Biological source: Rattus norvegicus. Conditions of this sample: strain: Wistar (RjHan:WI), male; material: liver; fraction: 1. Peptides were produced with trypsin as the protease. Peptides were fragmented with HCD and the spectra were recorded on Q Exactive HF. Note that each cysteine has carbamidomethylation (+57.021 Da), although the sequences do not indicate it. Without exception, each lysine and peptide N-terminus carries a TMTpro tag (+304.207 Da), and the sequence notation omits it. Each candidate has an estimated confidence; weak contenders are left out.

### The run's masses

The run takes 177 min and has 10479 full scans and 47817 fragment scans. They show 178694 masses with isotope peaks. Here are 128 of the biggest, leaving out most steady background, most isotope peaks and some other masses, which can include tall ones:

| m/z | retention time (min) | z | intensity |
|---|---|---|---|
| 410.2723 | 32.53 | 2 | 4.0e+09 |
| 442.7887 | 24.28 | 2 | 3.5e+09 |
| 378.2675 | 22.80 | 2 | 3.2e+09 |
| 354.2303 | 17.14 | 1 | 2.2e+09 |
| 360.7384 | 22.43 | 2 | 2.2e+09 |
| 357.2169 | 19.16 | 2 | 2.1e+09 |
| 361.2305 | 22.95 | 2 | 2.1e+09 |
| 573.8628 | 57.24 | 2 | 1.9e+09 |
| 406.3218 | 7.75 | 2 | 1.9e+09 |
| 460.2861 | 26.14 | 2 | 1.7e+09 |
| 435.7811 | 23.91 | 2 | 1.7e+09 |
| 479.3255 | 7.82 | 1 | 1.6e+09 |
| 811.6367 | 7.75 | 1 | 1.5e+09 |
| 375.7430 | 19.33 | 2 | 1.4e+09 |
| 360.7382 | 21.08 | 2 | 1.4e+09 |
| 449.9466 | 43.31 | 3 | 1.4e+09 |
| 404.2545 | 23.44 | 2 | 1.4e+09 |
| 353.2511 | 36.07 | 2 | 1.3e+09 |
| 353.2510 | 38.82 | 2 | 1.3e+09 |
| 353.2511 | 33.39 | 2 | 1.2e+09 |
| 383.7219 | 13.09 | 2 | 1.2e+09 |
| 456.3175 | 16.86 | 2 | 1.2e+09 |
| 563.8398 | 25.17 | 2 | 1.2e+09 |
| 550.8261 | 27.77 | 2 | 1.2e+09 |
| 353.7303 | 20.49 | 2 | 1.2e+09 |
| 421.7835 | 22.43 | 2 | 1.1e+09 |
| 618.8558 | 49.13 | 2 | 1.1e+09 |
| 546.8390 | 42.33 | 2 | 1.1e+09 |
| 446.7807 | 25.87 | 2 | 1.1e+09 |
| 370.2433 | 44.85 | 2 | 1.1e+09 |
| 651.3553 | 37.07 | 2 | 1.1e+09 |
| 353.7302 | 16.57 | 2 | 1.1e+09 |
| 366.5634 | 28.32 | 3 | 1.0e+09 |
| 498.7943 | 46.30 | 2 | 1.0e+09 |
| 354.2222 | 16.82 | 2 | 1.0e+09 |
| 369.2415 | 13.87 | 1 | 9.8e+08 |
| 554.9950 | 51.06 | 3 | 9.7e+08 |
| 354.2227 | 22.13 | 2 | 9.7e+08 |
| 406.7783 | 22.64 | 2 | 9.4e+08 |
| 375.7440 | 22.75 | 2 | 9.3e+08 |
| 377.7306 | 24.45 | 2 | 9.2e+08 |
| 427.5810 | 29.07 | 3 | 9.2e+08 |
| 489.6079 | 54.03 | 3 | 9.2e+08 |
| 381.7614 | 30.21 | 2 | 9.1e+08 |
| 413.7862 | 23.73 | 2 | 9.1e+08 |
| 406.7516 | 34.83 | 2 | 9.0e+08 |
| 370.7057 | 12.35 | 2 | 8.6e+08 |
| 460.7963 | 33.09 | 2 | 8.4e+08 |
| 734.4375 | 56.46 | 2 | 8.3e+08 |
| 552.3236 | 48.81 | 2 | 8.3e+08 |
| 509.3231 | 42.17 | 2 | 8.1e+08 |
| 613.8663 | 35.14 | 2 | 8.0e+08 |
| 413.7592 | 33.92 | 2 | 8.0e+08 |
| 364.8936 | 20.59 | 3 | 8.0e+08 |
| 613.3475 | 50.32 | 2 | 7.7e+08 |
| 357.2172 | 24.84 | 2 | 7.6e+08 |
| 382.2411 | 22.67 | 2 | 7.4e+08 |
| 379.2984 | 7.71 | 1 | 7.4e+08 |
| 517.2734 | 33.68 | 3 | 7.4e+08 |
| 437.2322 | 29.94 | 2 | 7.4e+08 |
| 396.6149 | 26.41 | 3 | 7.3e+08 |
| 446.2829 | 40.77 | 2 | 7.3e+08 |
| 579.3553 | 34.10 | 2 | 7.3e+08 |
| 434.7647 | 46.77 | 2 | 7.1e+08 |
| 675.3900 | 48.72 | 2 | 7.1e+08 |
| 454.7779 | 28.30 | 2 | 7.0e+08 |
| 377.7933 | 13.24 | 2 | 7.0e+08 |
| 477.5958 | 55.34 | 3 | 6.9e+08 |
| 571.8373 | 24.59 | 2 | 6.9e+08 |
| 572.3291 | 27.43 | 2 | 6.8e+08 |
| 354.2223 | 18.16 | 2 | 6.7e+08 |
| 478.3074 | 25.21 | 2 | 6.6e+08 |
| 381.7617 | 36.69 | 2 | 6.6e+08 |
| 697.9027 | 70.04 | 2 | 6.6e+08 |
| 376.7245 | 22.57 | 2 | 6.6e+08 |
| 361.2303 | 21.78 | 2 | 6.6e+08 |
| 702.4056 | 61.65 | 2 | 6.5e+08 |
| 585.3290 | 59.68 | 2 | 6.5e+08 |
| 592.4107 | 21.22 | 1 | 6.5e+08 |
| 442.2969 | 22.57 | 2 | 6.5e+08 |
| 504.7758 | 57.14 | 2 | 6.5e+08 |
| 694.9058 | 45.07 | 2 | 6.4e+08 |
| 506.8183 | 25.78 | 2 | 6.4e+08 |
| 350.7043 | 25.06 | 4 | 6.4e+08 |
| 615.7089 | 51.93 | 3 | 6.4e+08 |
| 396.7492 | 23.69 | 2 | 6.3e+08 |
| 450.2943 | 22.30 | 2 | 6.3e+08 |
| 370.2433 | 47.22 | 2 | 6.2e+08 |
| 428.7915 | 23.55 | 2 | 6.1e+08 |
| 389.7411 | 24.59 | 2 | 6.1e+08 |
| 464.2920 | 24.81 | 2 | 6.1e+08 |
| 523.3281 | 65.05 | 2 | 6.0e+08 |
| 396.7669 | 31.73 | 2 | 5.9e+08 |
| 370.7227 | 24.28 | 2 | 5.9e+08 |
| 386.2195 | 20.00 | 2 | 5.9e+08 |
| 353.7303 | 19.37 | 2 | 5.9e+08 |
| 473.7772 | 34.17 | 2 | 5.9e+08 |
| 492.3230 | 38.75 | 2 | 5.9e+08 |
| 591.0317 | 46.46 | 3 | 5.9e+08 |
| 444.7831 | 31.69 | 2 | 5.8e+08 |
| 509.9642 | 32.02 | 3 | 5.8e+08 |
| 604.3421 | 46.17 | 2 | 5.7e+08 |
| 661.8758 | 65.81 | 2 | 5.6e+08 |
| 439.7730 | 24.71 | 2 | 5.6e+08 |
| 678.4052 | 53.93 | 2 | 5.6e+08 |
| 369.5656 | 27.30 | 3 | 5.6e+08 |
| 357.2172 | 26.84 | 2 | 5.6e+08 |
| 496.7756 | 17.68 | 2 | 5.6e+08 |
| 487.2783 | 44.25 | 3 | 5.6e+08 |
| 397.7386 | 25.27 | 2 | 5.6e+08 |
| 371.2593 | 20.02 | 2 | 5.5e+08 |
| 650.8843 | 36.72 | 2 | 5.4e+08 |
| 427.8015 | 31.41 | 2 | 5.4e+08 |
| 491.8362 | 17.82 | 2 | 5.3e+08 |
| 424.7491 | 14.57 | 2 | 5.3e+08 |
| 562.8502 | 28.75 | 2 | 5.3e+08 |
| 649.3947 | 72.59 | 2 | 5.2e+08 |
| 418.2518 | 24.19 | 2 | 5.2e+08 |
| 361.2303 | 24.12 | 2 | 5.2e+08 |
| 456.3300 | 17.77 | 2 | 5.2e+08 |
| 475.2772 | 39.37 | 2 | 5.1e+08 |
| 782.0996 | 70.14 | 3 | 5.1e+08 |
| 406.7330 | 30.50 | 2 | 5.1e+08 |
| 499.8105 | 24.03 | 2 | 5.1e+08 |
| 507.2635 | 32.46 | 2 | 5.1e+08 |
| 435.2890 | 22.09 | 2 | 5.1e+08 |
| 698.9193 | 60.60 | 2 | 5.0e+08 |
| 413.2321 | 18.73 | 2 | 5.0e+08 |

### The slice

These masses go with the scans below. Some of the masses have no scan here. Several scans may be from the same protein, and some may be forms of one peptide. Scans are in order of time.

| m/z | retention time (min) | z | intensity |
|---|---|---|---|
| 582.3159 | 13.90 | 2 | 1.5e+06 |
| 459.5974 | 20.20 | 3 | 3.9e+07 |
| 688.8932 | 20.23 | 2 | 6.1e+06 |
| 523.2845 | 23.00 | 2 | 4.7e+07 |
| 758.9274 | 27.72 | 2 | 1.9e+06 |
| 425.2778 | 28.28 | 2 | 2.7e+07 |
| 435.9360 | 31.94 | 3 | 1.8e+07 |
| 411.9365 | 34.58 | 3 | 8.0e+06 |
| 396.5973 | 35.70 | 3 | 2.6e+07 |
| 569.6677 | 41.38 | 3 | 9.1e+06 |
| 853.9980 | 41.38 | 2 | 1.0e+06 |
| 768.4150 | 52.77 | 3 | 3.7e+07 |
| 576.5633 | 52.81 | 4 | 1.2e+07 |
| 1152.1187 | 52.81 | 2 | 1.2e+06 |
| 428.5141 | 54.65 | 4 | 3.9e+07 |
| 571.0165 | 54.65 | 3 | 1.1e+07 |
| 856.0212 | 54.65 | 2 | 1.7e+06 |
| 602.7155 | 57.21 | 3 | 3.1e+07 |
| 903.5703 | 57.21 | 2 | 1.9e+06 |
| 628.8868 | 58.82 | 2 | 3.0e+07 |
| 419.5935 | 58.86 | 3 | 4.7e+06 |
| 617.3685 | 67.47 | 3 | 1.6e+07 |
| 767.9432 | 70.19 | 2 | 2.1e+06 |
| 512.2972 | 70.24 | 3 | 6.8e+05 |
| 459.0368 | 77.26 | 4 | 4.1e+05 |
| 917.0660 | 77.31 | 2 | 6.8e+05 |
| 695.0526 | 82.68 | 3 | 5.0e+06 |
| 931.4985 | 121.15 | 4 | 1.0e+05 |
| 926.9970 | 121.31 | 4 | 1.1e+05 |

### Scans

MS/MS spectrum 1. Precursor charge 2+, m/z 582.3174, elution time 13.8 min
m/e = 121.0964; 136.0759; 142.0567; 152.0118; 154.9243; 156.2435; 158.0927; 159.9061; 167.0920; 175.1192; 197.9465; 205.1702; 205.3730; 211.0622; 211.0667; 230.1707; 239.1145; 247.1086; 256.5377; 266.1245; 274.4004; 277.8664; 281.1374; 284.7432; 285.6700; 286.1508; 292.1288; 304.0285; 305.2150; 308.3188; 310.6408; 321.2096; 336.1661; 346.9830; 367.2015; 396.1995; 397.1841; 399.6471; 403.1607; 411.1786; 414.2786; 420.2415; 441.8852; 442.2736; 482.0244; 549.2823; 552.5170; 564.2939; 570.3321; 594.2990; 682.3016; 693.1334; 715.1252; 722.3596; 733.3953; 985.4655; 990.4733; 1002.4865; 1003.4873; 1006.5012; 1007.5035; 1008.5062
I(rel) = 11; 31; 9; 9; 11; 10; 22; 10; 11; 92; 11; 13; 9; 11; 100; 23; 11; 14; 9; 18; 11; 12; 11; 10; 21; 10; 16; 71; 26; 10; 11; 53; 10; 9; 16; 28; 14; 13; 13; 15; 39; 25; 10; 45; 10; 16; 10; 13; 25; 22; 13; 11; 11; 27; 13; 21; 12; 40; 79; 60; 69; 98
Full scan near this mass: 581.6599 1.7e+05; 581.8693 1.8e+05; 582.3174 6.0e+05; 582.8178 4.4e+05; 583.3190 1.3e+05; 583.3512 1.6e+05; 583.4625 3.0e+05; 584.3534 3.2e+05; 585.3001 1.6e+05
Interpreted peaks: -
Candidate: unknown

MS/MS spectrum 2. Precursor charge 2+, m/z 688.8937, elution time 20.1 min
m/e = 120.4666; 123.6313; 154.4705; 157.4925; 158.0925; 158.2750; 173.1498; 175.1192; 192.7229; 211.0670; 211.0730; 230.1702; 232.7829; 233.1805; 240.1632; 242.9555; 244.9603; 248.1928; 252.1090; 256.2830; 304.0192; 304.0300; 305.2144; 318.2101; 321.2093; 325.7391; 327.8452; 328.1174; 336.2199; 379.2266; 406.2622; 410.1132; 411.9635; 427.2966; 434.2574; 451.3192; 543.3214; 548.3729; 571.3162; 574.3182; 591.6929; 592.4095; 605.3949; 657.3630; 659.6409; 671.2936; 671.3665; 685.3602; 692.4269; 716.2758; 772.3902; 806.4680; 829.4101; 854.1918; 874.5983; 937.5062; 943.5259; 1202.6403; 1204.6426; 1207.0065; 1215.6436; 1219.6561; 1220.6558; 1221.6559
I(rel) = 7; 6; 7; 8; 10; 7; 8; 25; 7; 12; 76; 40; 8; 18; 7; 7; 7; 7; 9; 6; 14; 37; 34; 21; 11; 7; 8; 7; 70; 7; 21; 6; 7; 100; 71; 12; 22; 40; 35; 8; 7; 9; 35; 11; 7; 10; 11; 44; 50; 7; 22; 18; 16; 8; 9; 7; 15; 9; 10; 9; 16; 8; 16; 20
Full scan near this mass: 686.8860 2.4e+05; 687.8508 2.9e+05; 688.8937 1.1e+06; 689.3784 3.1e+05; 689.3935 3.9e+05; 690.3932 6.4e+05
Interpreted peaks: 305.2144 = whole tag | 406.2622 = a(1) | 434.2574 = b(1) | 451.3192 = y(1) | 543.3214 = a(2) | 548.3729 = y(2) | 571.3162 = b(2) | 605.3949 = y(3) | 657.3630 = a(3) | 685.3602 = b(3) | 692.4269 = y(4) | 772.3902 = b(4) | 806.4680 = y(5) | 829.4101 = b(5) | 943.5259 = y(6)
Candidate: EHNSGPK (0.99)

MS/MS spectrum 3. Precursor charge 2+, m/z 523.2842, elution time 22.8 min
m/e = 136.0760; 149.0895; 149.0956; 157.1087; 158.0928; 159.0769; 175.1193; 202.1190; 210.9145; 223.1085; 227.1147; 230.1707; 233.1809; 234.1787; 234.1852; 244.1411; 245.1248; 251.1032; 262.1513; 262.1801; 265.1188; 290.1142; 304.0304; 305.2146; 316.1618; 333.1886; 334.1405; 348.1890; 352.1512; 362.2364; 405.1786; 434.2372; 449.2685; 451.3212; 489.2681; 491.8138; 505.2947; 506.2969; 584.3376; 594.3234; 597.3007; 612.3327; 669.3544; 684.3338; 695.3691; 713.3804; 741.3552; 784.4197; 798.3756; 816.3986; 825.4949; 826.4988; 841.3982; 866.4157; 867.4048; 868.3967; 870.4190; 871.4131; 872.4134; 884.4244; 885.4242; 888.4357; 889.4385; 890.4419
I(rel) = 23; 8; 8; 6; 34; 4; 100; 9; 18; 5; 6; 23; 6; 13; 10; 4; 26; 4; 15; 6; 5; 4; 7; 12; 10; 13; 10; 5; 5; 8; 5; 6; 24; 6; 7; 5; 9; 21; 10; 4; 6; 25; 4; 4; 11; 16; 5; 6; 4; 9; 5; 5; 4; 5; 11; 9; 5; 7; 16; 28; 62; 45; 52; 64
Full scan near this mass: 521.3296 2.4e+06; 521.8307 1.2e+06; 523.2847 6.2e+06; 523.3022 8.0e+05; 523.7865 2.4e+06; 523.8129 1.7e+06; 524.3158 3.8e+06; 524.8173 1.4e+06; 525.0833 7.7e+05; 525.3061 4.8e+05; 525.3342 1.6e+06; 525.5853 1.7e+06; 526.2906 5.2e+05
Interpreted peaks: 136.0760 = imm(Y) | 157.1087 = y(1)-H2O | 158.0928 = y(1)-NH3 | 175.1193 = y(1) | 244.1411 = y(2)-H2O | 245.1248 = y(2)-NH3 | 262.1513 = y(2) | 305.2146 = whole tag | 316.1618 = y(3)-NH3 | 333.1886 = y(3) | 334.1405 = int(SYT-H2O) | 352.1512 = int(SYT) | 362.2364 = b(1) | 434.2372 = y(4) | 449.2685 = b(2) | 584.3376 = a(3) | 594.3234 = b(3)-H2O | 597.3007 = y(5) | 612.3327 = b(3) | 684.3338 = y(6) | 695.3691 = b(4)-H2O | 713.3804 = b(4) | 784.4197 = b(5)
Candidate: GSYTASR (0.99)

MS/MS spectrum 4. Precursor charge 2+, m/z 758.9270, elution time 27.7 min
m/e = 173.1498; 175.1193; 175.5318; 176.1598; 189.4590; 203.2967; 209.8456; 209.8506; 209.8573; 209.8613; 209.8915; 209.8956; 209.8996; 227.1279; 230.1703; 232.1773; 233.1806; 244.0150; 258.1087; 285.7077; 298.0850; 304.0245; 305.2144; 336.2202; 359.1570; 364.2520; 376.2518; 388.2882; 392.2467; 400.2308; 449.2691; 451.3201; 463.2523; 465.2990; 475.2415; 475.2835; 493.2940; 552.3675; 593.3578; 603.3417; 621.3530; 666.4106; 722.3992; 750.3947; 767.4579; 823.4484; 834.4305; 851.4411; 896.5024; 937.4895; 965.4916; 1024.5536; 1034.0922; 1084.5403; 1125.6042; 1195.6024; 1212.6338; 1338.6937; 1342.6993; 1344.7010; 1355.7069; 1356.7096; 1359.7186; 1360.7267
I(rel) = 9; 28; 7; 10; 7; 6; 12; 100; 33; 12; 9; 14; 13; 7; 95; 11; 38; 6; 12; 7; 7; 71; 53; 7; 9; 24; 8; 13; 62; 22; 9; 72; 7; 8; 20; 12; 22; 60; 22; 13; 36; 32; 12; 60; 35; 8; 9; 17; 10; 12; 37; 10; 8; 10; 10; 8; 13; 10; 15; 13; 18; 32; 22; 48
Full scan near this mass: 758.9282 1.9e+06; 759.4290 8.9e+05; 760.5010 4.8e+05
Interpreted peaks: 305.2144 = whole tag | 359.1570 = int(TQE) | 364.2520 = a(1) | 392.2467 = b(1) | 451.3201 = y(1) | 465.2990 = a(2) | 475.2835 = b(2)-H2O | 493.2940 = b(2) | 552.3675 = y(2) | 593.3578 = a(3) | 603.3417 = b(3)-H2O | 621.3530 = b(3) | 666.4106 = y(3) | 722.3992 = a(4) | 750.3947 = b(4) | 767.4579 = y(4) | 823.4484 = a(5) | 851.4411 = b(5) | 896.5024 = y(5) | 937.4895 = a(6) | 965.4916 = b(6) | 1024.5536 = y(6) | 1125.6042 = y(7)
Candidate: STQETNTK (0.99)

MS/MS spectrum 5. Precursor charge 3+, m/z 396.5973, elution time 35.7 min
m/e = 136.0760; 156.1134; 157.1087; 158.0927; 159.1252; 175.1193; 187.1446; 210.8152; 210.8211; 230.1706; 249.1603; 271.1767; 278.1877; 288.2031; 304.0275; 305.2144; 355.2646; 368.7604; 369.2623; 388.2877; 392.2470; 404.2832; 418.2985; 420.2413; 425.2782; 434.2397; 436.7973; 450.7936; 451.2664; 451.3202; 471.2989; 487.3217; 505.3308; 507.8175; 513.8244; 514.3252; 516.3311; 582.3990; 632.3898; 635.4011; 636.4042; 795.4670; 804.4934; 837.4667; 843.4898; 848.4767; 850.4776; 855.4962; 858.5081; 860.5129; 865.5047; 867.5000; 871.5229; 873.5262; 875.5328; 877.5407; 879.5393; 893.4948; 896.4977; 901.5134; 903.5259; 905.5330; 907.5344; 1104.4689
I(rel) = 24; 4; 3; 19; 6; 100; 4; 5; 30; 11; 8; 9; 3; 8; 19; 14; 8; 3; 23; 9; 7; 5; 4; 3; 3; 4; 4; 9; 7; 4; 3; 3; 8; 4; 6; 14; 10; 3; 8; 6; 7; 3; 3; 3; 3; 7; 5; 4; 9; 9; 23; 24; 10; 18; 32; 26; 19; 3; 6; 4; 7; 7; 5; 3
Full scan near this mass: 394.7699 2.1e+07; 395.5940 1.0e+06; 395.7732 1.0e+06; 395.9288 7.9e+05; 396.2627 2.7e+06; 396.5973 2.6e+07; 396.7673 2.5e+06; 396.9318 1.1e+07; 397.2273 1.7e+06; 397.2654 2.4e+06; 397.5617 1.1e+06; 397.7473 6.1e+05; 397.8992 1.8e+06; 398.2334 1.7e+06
Interpreted peaks: -
Candidate: no reliable match

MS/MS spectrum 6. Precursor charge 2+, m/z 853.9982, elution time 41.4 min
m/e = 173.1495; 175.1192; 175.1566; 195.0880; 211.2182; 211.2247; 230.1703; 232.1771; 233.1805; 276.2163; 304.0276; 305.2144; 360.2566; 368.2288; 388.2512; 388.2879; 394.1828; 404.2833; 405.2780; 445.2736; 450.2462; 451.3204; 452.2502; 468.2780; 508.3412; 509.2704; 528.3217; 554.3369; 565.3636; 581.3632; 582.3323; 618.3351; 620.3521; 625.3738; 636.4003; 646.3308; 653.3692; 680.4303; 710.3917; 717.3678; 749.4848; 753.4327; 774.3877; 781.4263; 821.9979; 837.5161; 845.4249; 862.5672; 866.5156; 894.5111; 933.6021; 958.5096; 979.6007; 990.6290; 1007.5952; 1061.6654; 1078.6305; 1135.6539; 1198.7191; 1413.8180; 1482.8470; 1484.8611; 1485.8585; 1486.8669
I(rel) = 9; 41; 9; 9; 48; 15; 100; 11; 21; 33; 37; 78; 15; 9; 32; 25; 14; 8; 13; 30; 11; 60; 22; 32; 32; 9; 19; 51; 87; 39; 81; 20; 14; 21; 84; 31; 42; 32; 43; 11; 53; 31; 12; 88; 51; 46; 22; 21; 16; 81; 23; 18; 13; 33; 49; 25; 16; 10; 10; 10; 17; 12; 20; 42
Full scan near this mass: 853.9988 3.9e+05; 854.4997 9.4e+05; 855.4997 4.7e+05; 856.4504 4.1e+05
Interpreted peaks: 305.2144 = whole tag | 445.2736 = b(2)-CH4SO | 451.3204 = y(1) | 452.2502 = b(1) | 508.3412 = y(2) | 509.2704 = b(2) | 565.3636 = y(3) | 582.3323 = b(3)-CH4SO | 618.3351 = a(3) | 636.4003 = y(4) | 646.3308 = b(3) | 653.3692 = b(4)-CH4SO | 710.3917 = b(5)-CH4SO | 717.3678 = b(4) | 749.4848 = y(5) | 774.3877 = b(5) | 781.4263 = b(6)-CH4SO | 821.9979 = prec-CH4SO^2 | 845.4249 = b(6) | 862.5672 = y(6) | 894.5111 = b(7)-CH4SO | 933.6021 = y(7) | 958.5096 = b(7) | 990.6290 = y(8) | 1007.5952 = b(8)-CH4SO | 1061.6654 = y(9) | 1078.6305 = b(9)-CH4SO | 1135.6539 = b(10)-CH4SO | 1198.7191 = y(10)
Candidate: M[+15.9949]GHAGAIIAGGK (0.99)

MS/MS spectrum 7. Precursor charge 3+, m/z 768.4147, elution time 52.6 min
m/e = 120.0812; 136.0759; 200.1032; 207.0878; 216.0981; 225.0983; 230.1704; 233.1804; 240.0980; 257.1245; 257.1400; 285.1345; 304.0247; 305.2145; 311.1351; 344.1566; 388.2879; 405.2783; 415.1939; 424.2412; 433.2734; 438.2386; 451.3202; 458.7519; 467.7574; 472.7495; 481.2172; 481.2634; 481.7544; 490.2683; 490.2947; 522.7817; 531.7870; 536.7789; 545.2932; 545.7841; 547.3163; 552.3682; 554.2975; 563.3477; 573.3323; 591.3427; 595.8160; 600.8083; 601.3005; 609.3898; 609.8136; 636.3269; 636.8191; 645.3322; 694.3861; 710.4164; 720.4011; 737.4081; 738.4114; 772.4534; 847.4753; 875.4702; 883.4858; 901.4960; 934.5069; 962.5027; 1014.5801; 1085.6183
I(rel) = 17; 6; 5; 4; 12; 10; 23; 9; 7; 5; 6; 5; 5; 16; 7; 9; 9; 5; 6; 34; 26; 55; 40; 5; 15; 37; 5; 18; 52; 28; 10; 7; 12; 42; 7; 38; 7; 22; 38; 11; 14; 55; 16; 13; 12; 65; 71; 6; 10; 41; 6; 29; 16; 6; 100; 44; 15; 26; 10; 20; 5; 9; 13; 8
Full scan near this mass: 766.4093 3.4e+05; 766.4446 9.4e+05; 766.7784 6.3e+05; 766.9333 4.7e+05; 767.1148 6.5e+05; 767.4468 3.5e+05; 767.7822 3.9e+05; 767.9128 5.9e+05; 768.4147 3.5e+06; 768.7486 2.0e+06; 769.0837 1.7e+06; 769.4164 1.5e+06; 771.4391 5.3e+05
Interpreted peaks: 120.0812 = imm(F) | 136.0759 = imm(Y) | 200.1032 = int(QA) | 207.0878 = int(HS-H2O) | 216.0981 = int(SQ) | 225.0983 = int(HS) | 257.1245 = int(QQ) | 257.1400 = int(FH-CO) | 285.1345 = int(FH) | 305.2145 = whole tag | 344.1566 = int(SQQ) | 405.2783 = a(1) | 415.1939 = int(SQQA) | 433.2734 = b(1) | 438.2386 = b(5)^2 | 451.3202 = y(1) | 472.7495 = b(6)-H2O^2 | 481.2172 = int(HSQQ) | 481.7544 = b(6)^2 | 490.2947 = b(2) | 536.7789 = b(7)-H2O^2 | 545.7841 = b(7)^2 | 552.3682 = y(2) | 563.3477 = a(3) | 573.3323 = b(3)-H2O | 591.3427 = b(3) | 600.8083 = b(8)-H2O^2 | 601.3005 = b(8)-NH3^2 | 609.3898 = y(3) | 609.8136 = b(8)^2 | 636.3269 = b(9)-H2O^2 | 636.8191 = b(9)-NH3^2 | 645.3322 = b(9)^2 | 710.4164 = a(4) | 720.4011 = b(4)-H2O | 738.4114 = b(4) | 772.4534 = y(4) | 847.4753 = a(5) | 875.4702 = b(5) | 883.4858 = y(5)-H2O | 901.4960 = y(5) | 934.5069 = a(6) | 962.5027 = b(6) | 1014.5801 = y(6) | 1085.6183 = y(7)
Candidate: QGTFHSQQALEYGTK (0.99)

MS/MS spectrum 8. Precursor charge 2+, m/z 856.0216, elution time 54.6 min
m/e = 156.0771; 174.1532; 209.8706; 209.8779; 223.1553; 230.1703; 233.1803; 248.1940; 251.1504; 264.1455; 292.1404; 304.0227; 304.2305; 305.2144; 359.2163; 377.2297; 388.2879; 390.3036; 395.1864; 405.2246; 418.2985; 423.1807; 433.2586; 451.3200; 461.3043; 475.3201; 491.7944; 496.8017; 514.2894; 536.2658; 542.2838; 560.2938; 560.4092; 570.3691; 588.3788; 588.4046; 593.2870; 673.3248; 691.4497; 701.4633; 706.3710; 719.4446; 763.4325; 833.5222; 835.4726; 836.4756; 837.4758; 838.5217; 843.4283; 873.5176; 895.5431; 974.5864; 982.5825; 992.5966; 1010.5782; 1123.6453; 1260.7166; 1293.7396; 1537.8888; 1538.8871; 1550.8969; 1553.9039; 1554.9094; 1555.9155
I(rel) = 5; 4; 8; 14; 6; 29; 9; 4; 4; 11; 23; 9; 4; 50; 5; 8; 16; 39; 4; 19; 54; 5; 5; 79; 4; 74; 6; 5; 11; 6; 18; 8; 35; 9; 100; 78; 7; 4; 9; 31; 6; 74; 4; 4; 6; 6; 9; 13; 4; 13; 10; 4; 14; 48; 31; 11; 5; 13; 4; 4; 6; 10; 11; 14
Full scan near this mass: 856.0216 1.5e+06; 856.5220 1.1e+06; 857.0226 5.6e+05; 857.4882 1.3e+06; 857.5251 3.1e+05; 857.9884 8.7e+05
Interpreted peaks: 223.1553 = int(HI-CO) | 251.1504 = int(HI) | 292.1404 = int(PGH) | 305.2144 = whole tag | 390.3036 = a(1) | 405.2246 = int(PGHI) | 418.2985 = b(1) | 423.1807 = int(MPGH) | 451.3200 = y(1) | 475.3201 = b(2) | 496.8017 = y(6)^2 | 542.2838 = int(PGHIH) | 560.4092 = a(3) | 570.3691 = y(2)-H2O | 588.3788 = y(2) | 588.4046 = b(3) | 691.4497 = a(4) | 701.4633 = y(3) | 719.4446 = b(4) | 838.5217 = y(4) | 873.5176 = b(6) | 895.5431 = y(5) | 982.5825 = a(7) | 992.5966 = y(6) | 1010.5782 = b(7) | 1260.7166 = b(9) | 1293.7396 = y(9)
Candidate: IGIMPGHIHK (0.99)

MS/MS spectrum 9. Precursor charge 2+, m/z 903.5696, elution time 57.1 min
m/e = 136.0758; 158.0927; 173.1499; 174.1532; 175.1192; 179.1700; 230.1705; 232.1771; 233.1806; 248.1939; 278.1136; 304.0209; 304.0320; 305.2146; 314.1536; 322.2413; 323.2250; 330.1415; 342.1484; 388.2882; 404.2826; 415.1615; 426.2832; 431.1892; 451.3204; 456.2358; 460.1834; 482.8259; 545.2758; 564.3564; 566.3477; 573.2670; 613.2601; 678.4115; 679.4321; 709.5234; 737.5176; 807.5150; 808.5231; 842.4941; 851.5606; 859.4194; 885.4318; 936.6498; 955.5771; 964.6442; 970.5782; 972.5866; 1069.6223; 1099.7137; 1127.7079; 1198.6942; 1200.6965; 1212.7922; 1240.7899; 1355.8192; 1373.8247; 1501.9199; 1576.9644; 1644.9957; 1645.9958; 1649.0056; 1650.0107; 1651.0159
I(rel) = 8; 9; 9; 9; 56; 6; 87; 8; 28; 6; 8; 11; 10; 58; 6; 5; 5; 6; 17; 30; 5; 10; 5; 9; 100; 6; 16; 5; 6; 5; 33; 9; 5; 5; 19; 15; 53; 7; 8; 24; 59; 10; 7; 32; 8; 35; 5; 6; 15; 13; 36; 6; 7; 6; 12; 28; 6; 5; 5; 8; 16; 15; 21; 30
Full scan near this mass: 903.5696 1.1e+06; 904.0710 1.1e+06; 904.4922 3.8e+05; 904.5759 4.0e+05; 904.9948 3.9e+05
Interpreted peaks: 136.0758 = imm(Y) | 305.2146 = whole tag | 451.3204 = y(1) | 564.3564 = b(4)^2 | 566.3477 = y(2) | 678.4115 = b(6)^2 | 679.4321 = y(3) | 709.5234 = a(1) | 737.5176 = b(1) | 842.4941 = y(4) | 851.5606 = b(2) | 936.6498 = a(3) | 955.5771 = y(5) | 964.6442 = b(3) | 1069.6223 = y(6) | 1099.7137 = a(4) | 1127.7079 = b(4) | 1212.7922 = a(5) | 1240.7899 = b(5) | 1355.8192 = b(6)
Candidate: KNIYIDK (0.99)

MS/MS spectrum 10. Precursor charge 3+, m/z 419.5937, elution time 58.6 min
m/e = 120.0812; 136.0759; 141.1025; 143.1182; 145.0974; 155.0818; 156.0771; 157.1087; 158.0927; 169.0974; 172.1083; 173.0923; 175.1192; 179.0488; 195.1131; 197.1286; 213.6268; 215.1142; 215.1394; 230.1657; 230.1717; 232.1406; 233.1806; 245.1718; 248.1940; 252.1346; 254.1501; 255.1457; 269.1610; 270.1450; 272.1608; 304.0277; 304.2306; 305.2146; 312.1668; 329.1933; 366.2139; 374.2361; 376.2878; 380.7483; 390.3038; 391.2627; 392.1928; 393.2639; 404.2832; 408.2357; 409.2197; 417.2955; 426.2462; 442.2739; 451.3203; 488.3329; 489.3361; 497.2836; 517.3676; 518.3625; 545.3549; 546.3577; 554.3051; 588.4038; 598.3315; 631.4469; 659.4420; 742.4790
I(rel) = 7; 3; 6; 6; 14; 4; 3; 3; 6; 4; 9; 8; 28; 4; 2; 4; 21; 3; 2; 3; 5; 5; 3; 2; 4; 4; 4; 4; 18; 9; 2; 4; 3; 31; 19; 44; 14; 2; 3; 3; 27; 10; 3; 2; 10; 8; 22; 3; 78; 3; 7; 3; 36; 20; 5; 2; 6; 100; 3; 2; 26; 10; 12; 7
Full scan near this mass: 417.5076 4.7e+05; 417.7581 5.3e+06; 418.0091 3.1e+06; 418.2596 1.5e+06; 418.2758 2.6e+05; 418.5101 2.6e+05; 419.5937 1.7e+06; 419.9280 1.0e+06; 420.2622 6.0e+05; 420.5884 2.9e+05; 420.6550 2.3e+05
Interpreted peaks: 141.1025 = int(AP-CO) | 145.0974 = int(TA-CO) | 155.0818 = int(PG) | 157.1087 = y(1)-H2O | 158.0927 = y(1)-NH3 | 169.0974 = int(AP) | 173.0923 = int(TA) | 175.1192 = y(1) | 195.1131 = int(PP) | 197.1286 = int(IT-H2O) | 213.6268 = y(4)^2 | 215.1142 = y(2)-NH3 | 215.1394 = int(IT) | 232.1406 = y(2) | 252.1346 = int(PPG) | 254.1501 = int(GIT-H2O) | 270.1450 = int(TAP) | 272.1608 = int(GIT) | 305.2146 = whole tag | 312.1668 = y(3)-NH3 | 329.1933 = y(3) | 390.3038 = a(1) | 408.2357 = y(4)-H2O | 409.2197 = y(4)-NH3 | 426.2462 = y(4) | 489.3361 = b(2) | 497.2836 = y(5) | 518.3625 = a(3) | 546.3577 = b(3) | 598.3315 = y(6) | 631.4469 = a(4) | 659.4420 = b(4) | 742.4790 = b(5)-H2O
Candidate: IAGITAPPGR (0.99)

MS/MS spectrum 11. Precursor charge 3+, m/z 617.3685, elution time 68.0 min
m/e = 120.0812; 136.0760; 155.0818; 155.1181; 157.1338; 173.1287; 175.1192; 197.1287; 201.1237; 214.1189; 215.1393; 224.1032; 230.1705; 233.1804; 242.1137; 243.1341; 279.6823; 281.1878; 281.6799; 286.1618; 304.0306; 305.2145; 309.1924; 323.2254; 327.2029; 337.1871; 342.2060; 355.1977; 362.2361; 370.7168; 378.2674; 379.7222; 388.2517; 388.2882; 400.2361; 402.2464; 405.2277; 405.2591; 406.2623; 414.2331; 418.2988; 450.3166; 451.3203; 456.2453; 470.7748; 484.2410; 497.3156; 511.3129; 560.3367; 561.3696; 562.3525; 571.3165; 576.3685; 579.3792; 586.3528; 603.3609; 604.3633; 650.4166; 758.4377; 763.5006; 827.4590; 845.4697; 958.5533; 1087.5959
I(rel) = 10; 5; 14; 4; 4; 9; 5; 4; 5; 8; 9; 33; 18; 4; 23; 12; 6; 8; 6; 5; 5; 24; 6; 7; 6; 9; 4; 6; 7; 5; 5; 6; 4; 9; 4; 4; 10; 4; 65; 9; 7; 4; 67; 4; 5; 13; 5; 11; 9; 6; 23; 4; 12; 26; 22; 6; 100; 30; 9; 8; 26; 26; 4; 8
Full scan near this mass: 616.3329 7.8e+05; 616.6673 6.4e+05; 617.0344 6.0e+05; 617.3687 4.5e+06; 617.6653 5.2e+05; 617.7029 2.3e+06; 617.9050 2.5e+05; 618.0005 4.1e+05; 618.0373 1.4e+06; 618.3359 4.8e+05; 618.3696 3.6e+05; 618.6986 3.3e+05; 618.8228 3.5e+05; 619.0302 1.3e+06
Interpreted peaks: 155.0818 = int(PG) | 173.1287 = int(SL-CO) | 201.1237 = int(SL) | 215.1393 = int(LE-CO) | 224.1032 = int(PGS-H2O) | 242.1137 = int(PGS) | 243.1341 = int(LE) | 281.6799 = y(2)-NH3^2 | 305.2145 = whole tag | 355.1977 = int(PGSL) | 378.2674 = a(1) | 406.2623 = b(1) | 451.3203 = y(1) | 484.2410 = int(PGSLE) | 561.3696 = y(2)-H2O | 562.3525 = y(2)-NH3 | 576.3685 = a(3) | 579.3792 = y(2) | 586.3528 = b(3)-H2O | 604.3633 = b(3) | 650.4166 = y(3) | 758.4377 = b(5) | 763.5006 = y(4) | 827.4590 = b(6)-H2O | 845.4697 = b(6) | 958.5533 = b(7) | 1087.5959 = b(8)
Candidate: TPTPGSLELAQK (0.99)

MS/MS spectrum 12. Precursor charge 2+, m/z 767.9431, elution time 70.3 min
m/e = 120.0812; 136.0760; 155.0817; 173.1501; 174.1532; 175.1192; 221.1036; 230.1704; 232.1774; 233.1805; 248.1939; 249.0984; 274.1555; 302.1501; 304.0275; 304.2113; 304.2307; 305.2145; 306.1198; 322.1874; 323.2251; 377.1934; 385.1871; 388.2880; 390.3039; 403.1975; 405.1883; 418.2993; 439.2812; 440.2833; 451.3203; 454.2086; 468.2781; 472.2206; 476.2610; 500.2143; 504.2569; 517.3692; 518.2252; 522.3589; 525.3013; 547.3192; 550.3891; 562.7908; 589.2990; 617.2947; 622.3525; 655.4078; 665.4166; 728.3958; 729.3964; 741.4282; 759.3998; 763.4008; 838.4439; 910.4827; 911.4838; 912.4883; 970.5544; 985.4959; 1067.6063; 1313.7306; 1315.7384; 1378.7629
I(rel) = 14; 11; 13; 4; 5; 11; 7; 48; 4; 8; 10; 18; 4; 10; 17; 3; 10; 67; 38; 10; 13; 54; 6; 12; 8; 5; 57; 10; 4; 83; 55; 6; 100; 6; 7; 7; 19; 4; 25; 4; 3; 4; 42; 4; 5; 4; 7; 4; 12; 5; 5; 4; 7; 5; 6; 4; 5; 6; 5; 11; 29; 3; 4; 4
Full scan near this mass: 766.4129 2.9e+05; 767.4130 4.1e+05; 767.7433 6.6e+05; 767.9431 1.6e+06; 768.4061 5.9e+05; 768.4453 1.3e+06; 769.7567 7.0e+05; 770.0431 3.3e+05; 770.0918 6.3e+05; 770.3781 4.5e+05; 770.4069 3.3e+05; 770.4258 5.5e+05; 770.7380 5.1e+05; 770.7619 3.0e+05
Interpreted peaks: 120.0812 = imm(F) | 136.0760 = imm(Y) | 302.1501 = int(PGF) | 305.2145 = whole tag | 403.1975 = int(PGFT) | 440.2833 = a(1) | 451.3203 = y(1) | 468.2781 = b(1) | 518.2252 = int(PGFTD) | 525.3013 = y(7)-H2O^2 | 547.3192 = b(2)-H2O | 550.3891 = y(2) | 617.2947 = int(PGFTDV) | 622.3525 = b(3) | 665.4166 = y(3) | 970.5544 = y(6) | 985.4959 = b(6) | 1067.6063 = y(7)
Candidate: YPGFTDVK (0.99)

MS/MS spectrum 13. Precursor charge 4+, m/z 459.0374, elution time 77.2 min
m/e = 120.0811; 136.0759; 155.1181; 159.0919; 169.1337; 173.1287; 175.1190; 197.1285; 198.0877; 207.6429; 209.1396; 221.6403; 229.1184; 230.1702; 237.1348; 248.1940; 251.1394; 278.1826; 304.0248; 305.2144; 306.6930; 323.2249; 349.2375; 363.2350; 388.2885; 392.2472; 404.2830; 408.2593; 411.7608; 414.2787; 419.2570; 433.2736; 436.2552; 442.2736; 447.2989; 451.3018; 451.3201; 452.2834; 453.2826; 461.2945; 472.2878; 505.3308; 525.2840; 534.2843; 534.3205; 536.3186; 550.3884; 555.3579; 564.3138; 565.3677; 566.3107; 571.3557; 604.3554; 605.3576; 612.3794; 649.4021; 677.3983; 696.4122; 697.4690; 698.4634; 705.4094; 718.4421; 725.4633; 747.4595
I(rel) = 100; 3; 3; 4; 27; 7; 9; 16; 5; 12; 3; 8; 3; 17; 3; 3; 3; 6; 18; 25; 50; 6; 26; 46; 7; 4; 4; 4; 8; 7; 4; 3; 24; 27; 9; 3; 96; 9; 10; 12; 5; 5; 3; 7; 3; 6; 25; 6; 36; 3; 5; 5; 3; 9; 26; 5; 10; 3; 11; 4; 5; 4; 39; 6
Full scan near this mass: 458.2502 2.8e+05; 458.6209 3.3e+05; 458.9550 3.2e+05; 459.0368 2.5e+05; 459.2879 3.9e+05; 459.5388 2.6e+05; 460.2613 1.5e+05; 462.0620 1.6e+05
Interpreted peaks: 120.0811 = imm(F) | 169.1337 = int(PV-CO) | 197.1285 = int(PV) | 221.6403 = b(1)^2 | 278.1826 = b(2)^2 | 305.2144 = whole tag | 306.6930 = b(3)^2 | 363.2350 = b(4)^2 | 411.7608 = b(5)^2 | 414.2787 = a(1) | 442.2736 = b(1) | 451.3201 = y(1) | 461.2945 = b(6)^2 | 550.3884 = y(2) | 555.3579 = b(2) | 612.3794 = b(3) | 697.4690 = a(4) | 725.4633 = b(4)
Candidate: HLGLPVFNTVK (0.99)

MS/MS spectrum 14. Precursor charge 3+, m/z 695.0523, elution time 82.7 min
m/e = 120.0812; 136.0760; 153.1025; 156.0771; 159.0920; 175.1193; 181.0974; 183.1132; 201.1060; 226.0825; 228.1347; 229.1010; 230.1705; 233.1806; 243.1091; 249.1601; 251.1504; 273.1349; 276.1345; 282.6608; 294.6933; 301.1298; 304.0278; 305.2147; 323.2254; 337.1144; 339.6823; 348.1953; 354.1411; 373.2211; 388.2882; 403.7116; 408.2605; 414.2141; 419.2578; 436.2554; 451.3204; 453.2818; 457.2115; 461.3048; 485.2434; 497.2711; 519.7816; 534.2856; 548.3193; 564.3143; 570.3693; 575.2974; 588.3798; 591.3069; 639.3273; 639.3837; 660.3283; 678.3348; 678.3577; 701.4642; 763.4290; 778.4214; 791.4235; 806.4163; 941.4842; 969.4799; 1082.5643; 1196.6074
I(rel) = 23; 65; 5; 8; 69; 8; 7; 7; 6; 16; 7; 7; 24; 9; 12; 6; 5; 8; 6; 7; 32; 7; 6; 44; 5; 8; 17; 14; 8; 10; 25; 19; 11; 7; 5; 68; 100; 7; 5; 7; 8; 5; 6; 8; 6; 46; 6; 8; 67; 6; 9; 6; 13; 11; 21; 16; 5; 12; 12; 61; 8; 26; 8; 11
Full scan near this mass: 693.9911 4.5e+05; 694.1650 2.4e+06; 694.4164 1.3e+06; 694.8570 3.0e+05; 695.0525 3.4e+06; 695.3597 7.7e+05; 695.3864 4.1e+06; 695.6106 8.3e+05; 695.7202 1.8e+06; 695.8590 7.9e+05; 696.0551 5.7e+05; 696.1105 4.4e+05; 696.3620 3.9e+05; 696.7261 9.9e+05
Interpreted peaks: 136.0760 = imm(Y) | 159.0920 = imm(W) | 228.1347 = int(LN) | 243.1091 = int(QN) | 251.1504 = int(LH) | 273.1349 = int(NW-CO) | 294.6933 = y(2)^2 | 301.1298 = int(NW) | 305.2147 = whole tag | 408.2605 = a(1) | 414.2141 = int(LNW) | 436.2554 = b(1) | 451.3204 = y(1) | 564.3143 = b(2) | 570.3693 = y(2)-H2O | 588.3798 = y(2) | 678.3577 = b(3) | 701.4642 = y(3) | 778.4214 = a(4) | 806.4163 = b(4) | 941.4842 = a(5) | 969.4799 = b(5) | 1082.5643 = b(6) | 1196.6074 = b(7)
Candidate: MQNQYLNWLHK (0.99)

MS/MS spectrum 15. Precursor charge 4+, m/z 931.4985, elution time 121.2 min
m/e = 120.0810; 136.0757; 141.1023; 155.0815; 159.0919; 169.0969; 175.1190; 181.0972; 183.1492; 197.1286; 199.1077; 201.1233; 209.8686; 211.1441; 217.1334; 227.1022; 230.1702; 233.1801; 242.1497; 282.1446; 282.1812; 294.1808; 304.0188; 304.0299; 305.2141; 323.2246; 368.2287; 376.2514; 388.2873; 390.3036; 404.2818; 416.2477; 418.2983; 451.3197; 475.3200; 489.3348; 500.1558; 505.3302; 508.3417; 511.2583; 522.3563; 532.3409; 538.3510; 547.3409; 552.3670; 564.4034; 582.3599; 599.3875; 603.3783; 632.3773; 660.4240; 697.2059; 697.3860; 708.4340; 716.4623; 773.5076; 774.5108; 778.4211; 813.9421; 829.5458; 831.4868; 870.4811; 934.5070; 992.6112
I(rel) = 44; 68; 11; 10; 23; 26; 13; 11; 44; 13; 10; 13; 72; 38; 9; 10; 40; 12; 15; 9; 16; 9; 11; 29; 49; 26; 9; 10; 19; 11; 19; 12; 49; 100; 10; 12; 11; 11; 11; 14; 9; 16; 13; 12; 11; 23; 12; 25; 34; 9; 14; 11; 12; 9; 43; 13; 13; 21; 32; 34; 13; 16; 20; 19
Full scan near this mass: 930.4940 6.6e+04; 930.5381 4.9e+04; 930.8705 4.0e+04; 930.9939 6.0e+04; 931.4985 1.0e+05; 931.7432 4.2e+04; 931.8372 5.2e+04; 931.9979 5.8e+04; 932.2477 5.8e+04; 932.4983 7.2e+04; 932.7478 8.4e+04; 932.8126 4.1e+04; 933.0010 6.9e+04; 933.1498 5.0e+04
Interpreted peaks: 136.0757 = imm(Y) | 175.1190 = y(1) | 282.1812 = int(PAL) | 305.2141 = whole tag | 404.2818 = b(1) | 532.3409 = b(2) | 582.3599 = y(5)-NH3 | 599.3875 = y(5) | 603.3783 = b(3) | 716.4623 = b(4) | 829.5458 = b(5) | 992.6112 = b(6)
Candidate: VQALIYPALQALDM[+15.9949]NVPSQQENSQYPLLTR via the M+2 peak (0.85)

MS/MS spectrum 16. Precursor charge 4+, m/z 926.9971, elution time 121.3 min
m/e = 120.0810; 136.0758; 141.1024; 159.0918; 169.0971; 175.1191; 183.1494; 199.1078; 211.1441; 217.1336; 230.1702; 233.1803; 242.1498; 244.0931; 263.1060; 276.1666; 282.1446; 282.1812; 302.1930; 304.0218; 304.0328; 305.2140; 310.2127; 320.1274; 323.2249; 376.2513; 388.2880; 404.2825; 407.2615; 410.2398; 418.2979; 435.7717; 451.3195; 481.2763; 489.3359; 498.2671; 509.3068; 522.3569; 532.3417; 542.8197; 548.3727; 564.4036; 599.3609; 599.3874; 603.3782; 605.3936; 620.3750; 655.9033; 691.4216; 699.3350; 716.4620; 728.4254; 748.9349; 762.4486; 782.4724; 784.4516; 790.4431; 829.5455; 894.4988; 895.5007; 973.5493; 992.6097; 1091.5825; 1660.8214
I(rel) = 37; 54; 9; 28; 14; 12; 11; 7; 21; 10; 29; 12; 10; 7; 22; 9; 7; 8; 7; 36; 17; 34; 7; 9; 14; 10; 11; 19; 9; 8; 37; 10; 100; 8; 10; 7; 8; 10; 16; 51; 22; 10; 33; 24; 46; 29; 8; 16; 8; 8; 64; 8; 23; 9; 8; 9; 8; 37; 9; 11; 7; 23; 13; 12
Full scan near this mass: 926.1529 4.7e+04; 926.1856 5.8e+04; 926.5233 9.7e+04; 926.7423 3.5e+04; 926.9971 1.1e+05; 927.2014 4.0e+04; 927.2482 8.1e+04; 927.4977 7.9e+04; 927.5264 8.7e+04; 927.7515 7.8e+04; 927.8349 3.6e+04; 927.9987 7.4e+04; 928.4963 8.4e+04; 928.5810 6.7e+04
Interpreted peaks: 136.0758 = imm(Y) | 175.1191 = y(1) | 276.1666 = y(2) | 282.1812 = int(PAL) | 305.2140 = whole tag | 404.2825 = b(1) | 410.2398 = int(PALQ) | 481.2763 = int(PALQA) | 532.3417 = b(2) | 599.3874 = y(5) | 603.3782 = b(3) | 716.4620 = b(4) | 762.4486 = y(6) | 829.5455 = b(5) | 992.6097 = b(6) | 1091.5825 = y(9) | 1660.8214 = y(14)
Candidate: VQALIYPALQALDMNVPSQQENSQYPLLTR (0.90)

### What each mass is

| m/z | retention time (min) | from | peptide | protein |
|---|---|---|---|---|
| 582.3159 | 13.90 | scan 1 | unlabelled | - |
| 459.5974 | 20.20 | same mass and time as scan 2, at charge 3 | EHNSGPK | Suclg1 |
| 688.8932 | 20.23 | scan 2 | EHNSGPK | Suclg1 |
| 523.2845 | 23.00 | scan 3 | GSYTASR | Suclg1 |
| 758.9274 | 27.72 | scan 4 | STQETNTK | Tial1 |
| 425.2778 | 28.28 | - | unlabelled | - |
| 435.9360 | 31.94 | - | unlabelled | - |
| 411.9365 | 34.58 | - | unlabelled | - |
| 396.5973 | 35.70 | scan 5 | unlabelled | - |
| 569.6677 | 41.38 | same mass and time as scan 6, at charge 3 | M[+15.9949]GHAGAIIAGGK | Suclg1 |
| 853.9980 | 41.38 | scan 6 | M[+15.9949]GHAGAIIAGGK | Suclg1 |
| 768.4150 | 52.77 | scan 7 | QGTFHSQQALEYGTK | Suclg1 |
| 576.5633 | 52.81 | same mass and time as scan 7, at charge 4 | QGTFHSQQALEYGTK | Suclg1 |
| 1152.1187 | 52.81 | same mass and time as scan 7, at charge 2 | QGTFHSQQALEYGTK | Suclg1 |
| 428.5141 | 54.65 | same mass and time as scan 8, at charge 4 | IGIMPGHIHK | Suclg1 |
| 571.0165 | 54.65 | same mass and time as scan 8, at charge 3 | IGIMPGHIHK | Suclg1 |
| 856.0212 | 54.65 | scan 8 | IGIMPGHIHK | Suclg1 |
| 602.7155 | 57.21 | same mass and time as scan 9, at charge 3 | KNIYIDK | Suclg1 |
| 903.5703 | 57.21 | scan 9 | KNIYIDK | Suclg1 |
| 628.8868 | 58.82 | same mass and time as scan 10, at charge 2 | IAGITAPPGR | Suclg1 |
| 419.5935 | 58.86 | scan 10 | IAGITAPPGR | Suclg1 |
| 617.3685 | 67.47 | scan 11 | TPTPGSLELAQK | Aadac |
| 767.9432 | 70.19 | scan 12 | YPGFTDVK | Aadac |
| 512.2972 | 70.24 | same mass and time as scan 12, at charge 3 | YPGFTDVK | Aadac |
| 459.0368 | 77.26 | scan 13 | HLGLPVFNTVK | Suclg1 |
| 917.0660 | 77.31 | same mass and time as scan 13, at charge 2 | HLGLPVFNTVK | Suclg1 |
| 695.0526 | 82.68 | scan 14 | MQNQYLNWLHK | Aadac |
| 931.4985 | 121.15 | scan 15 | VQALIYPALQALDM[+15.9949]NVPSQQENSQYPLLTR via the M+2 peak | Aadac |
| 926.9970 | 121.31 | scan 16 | VQALIYPALQALDMNVPSQQENSQYPLLTR | Aadac |

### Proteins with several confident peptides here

- Scans 2, 3, 6, 7, 8, 9, 10 and 13: 8 peptides of Succinate--CoA ligase [ADP/GDP-forming] subunit alpha, mitochondrial (Suclg1, P13086). These scans cover residues 41-54, 67-81, 95-105, 183-192, 272-278, 286-295 and 297-308 of its 346 residues.
- Scans 11, 12, 14, 15 and 16: 4 peptides of Arylacetamide deacetylase (Aadac, Q9QZH8). These scans cover residues 213-242, 298-317 and 386-396 of its 398 residues.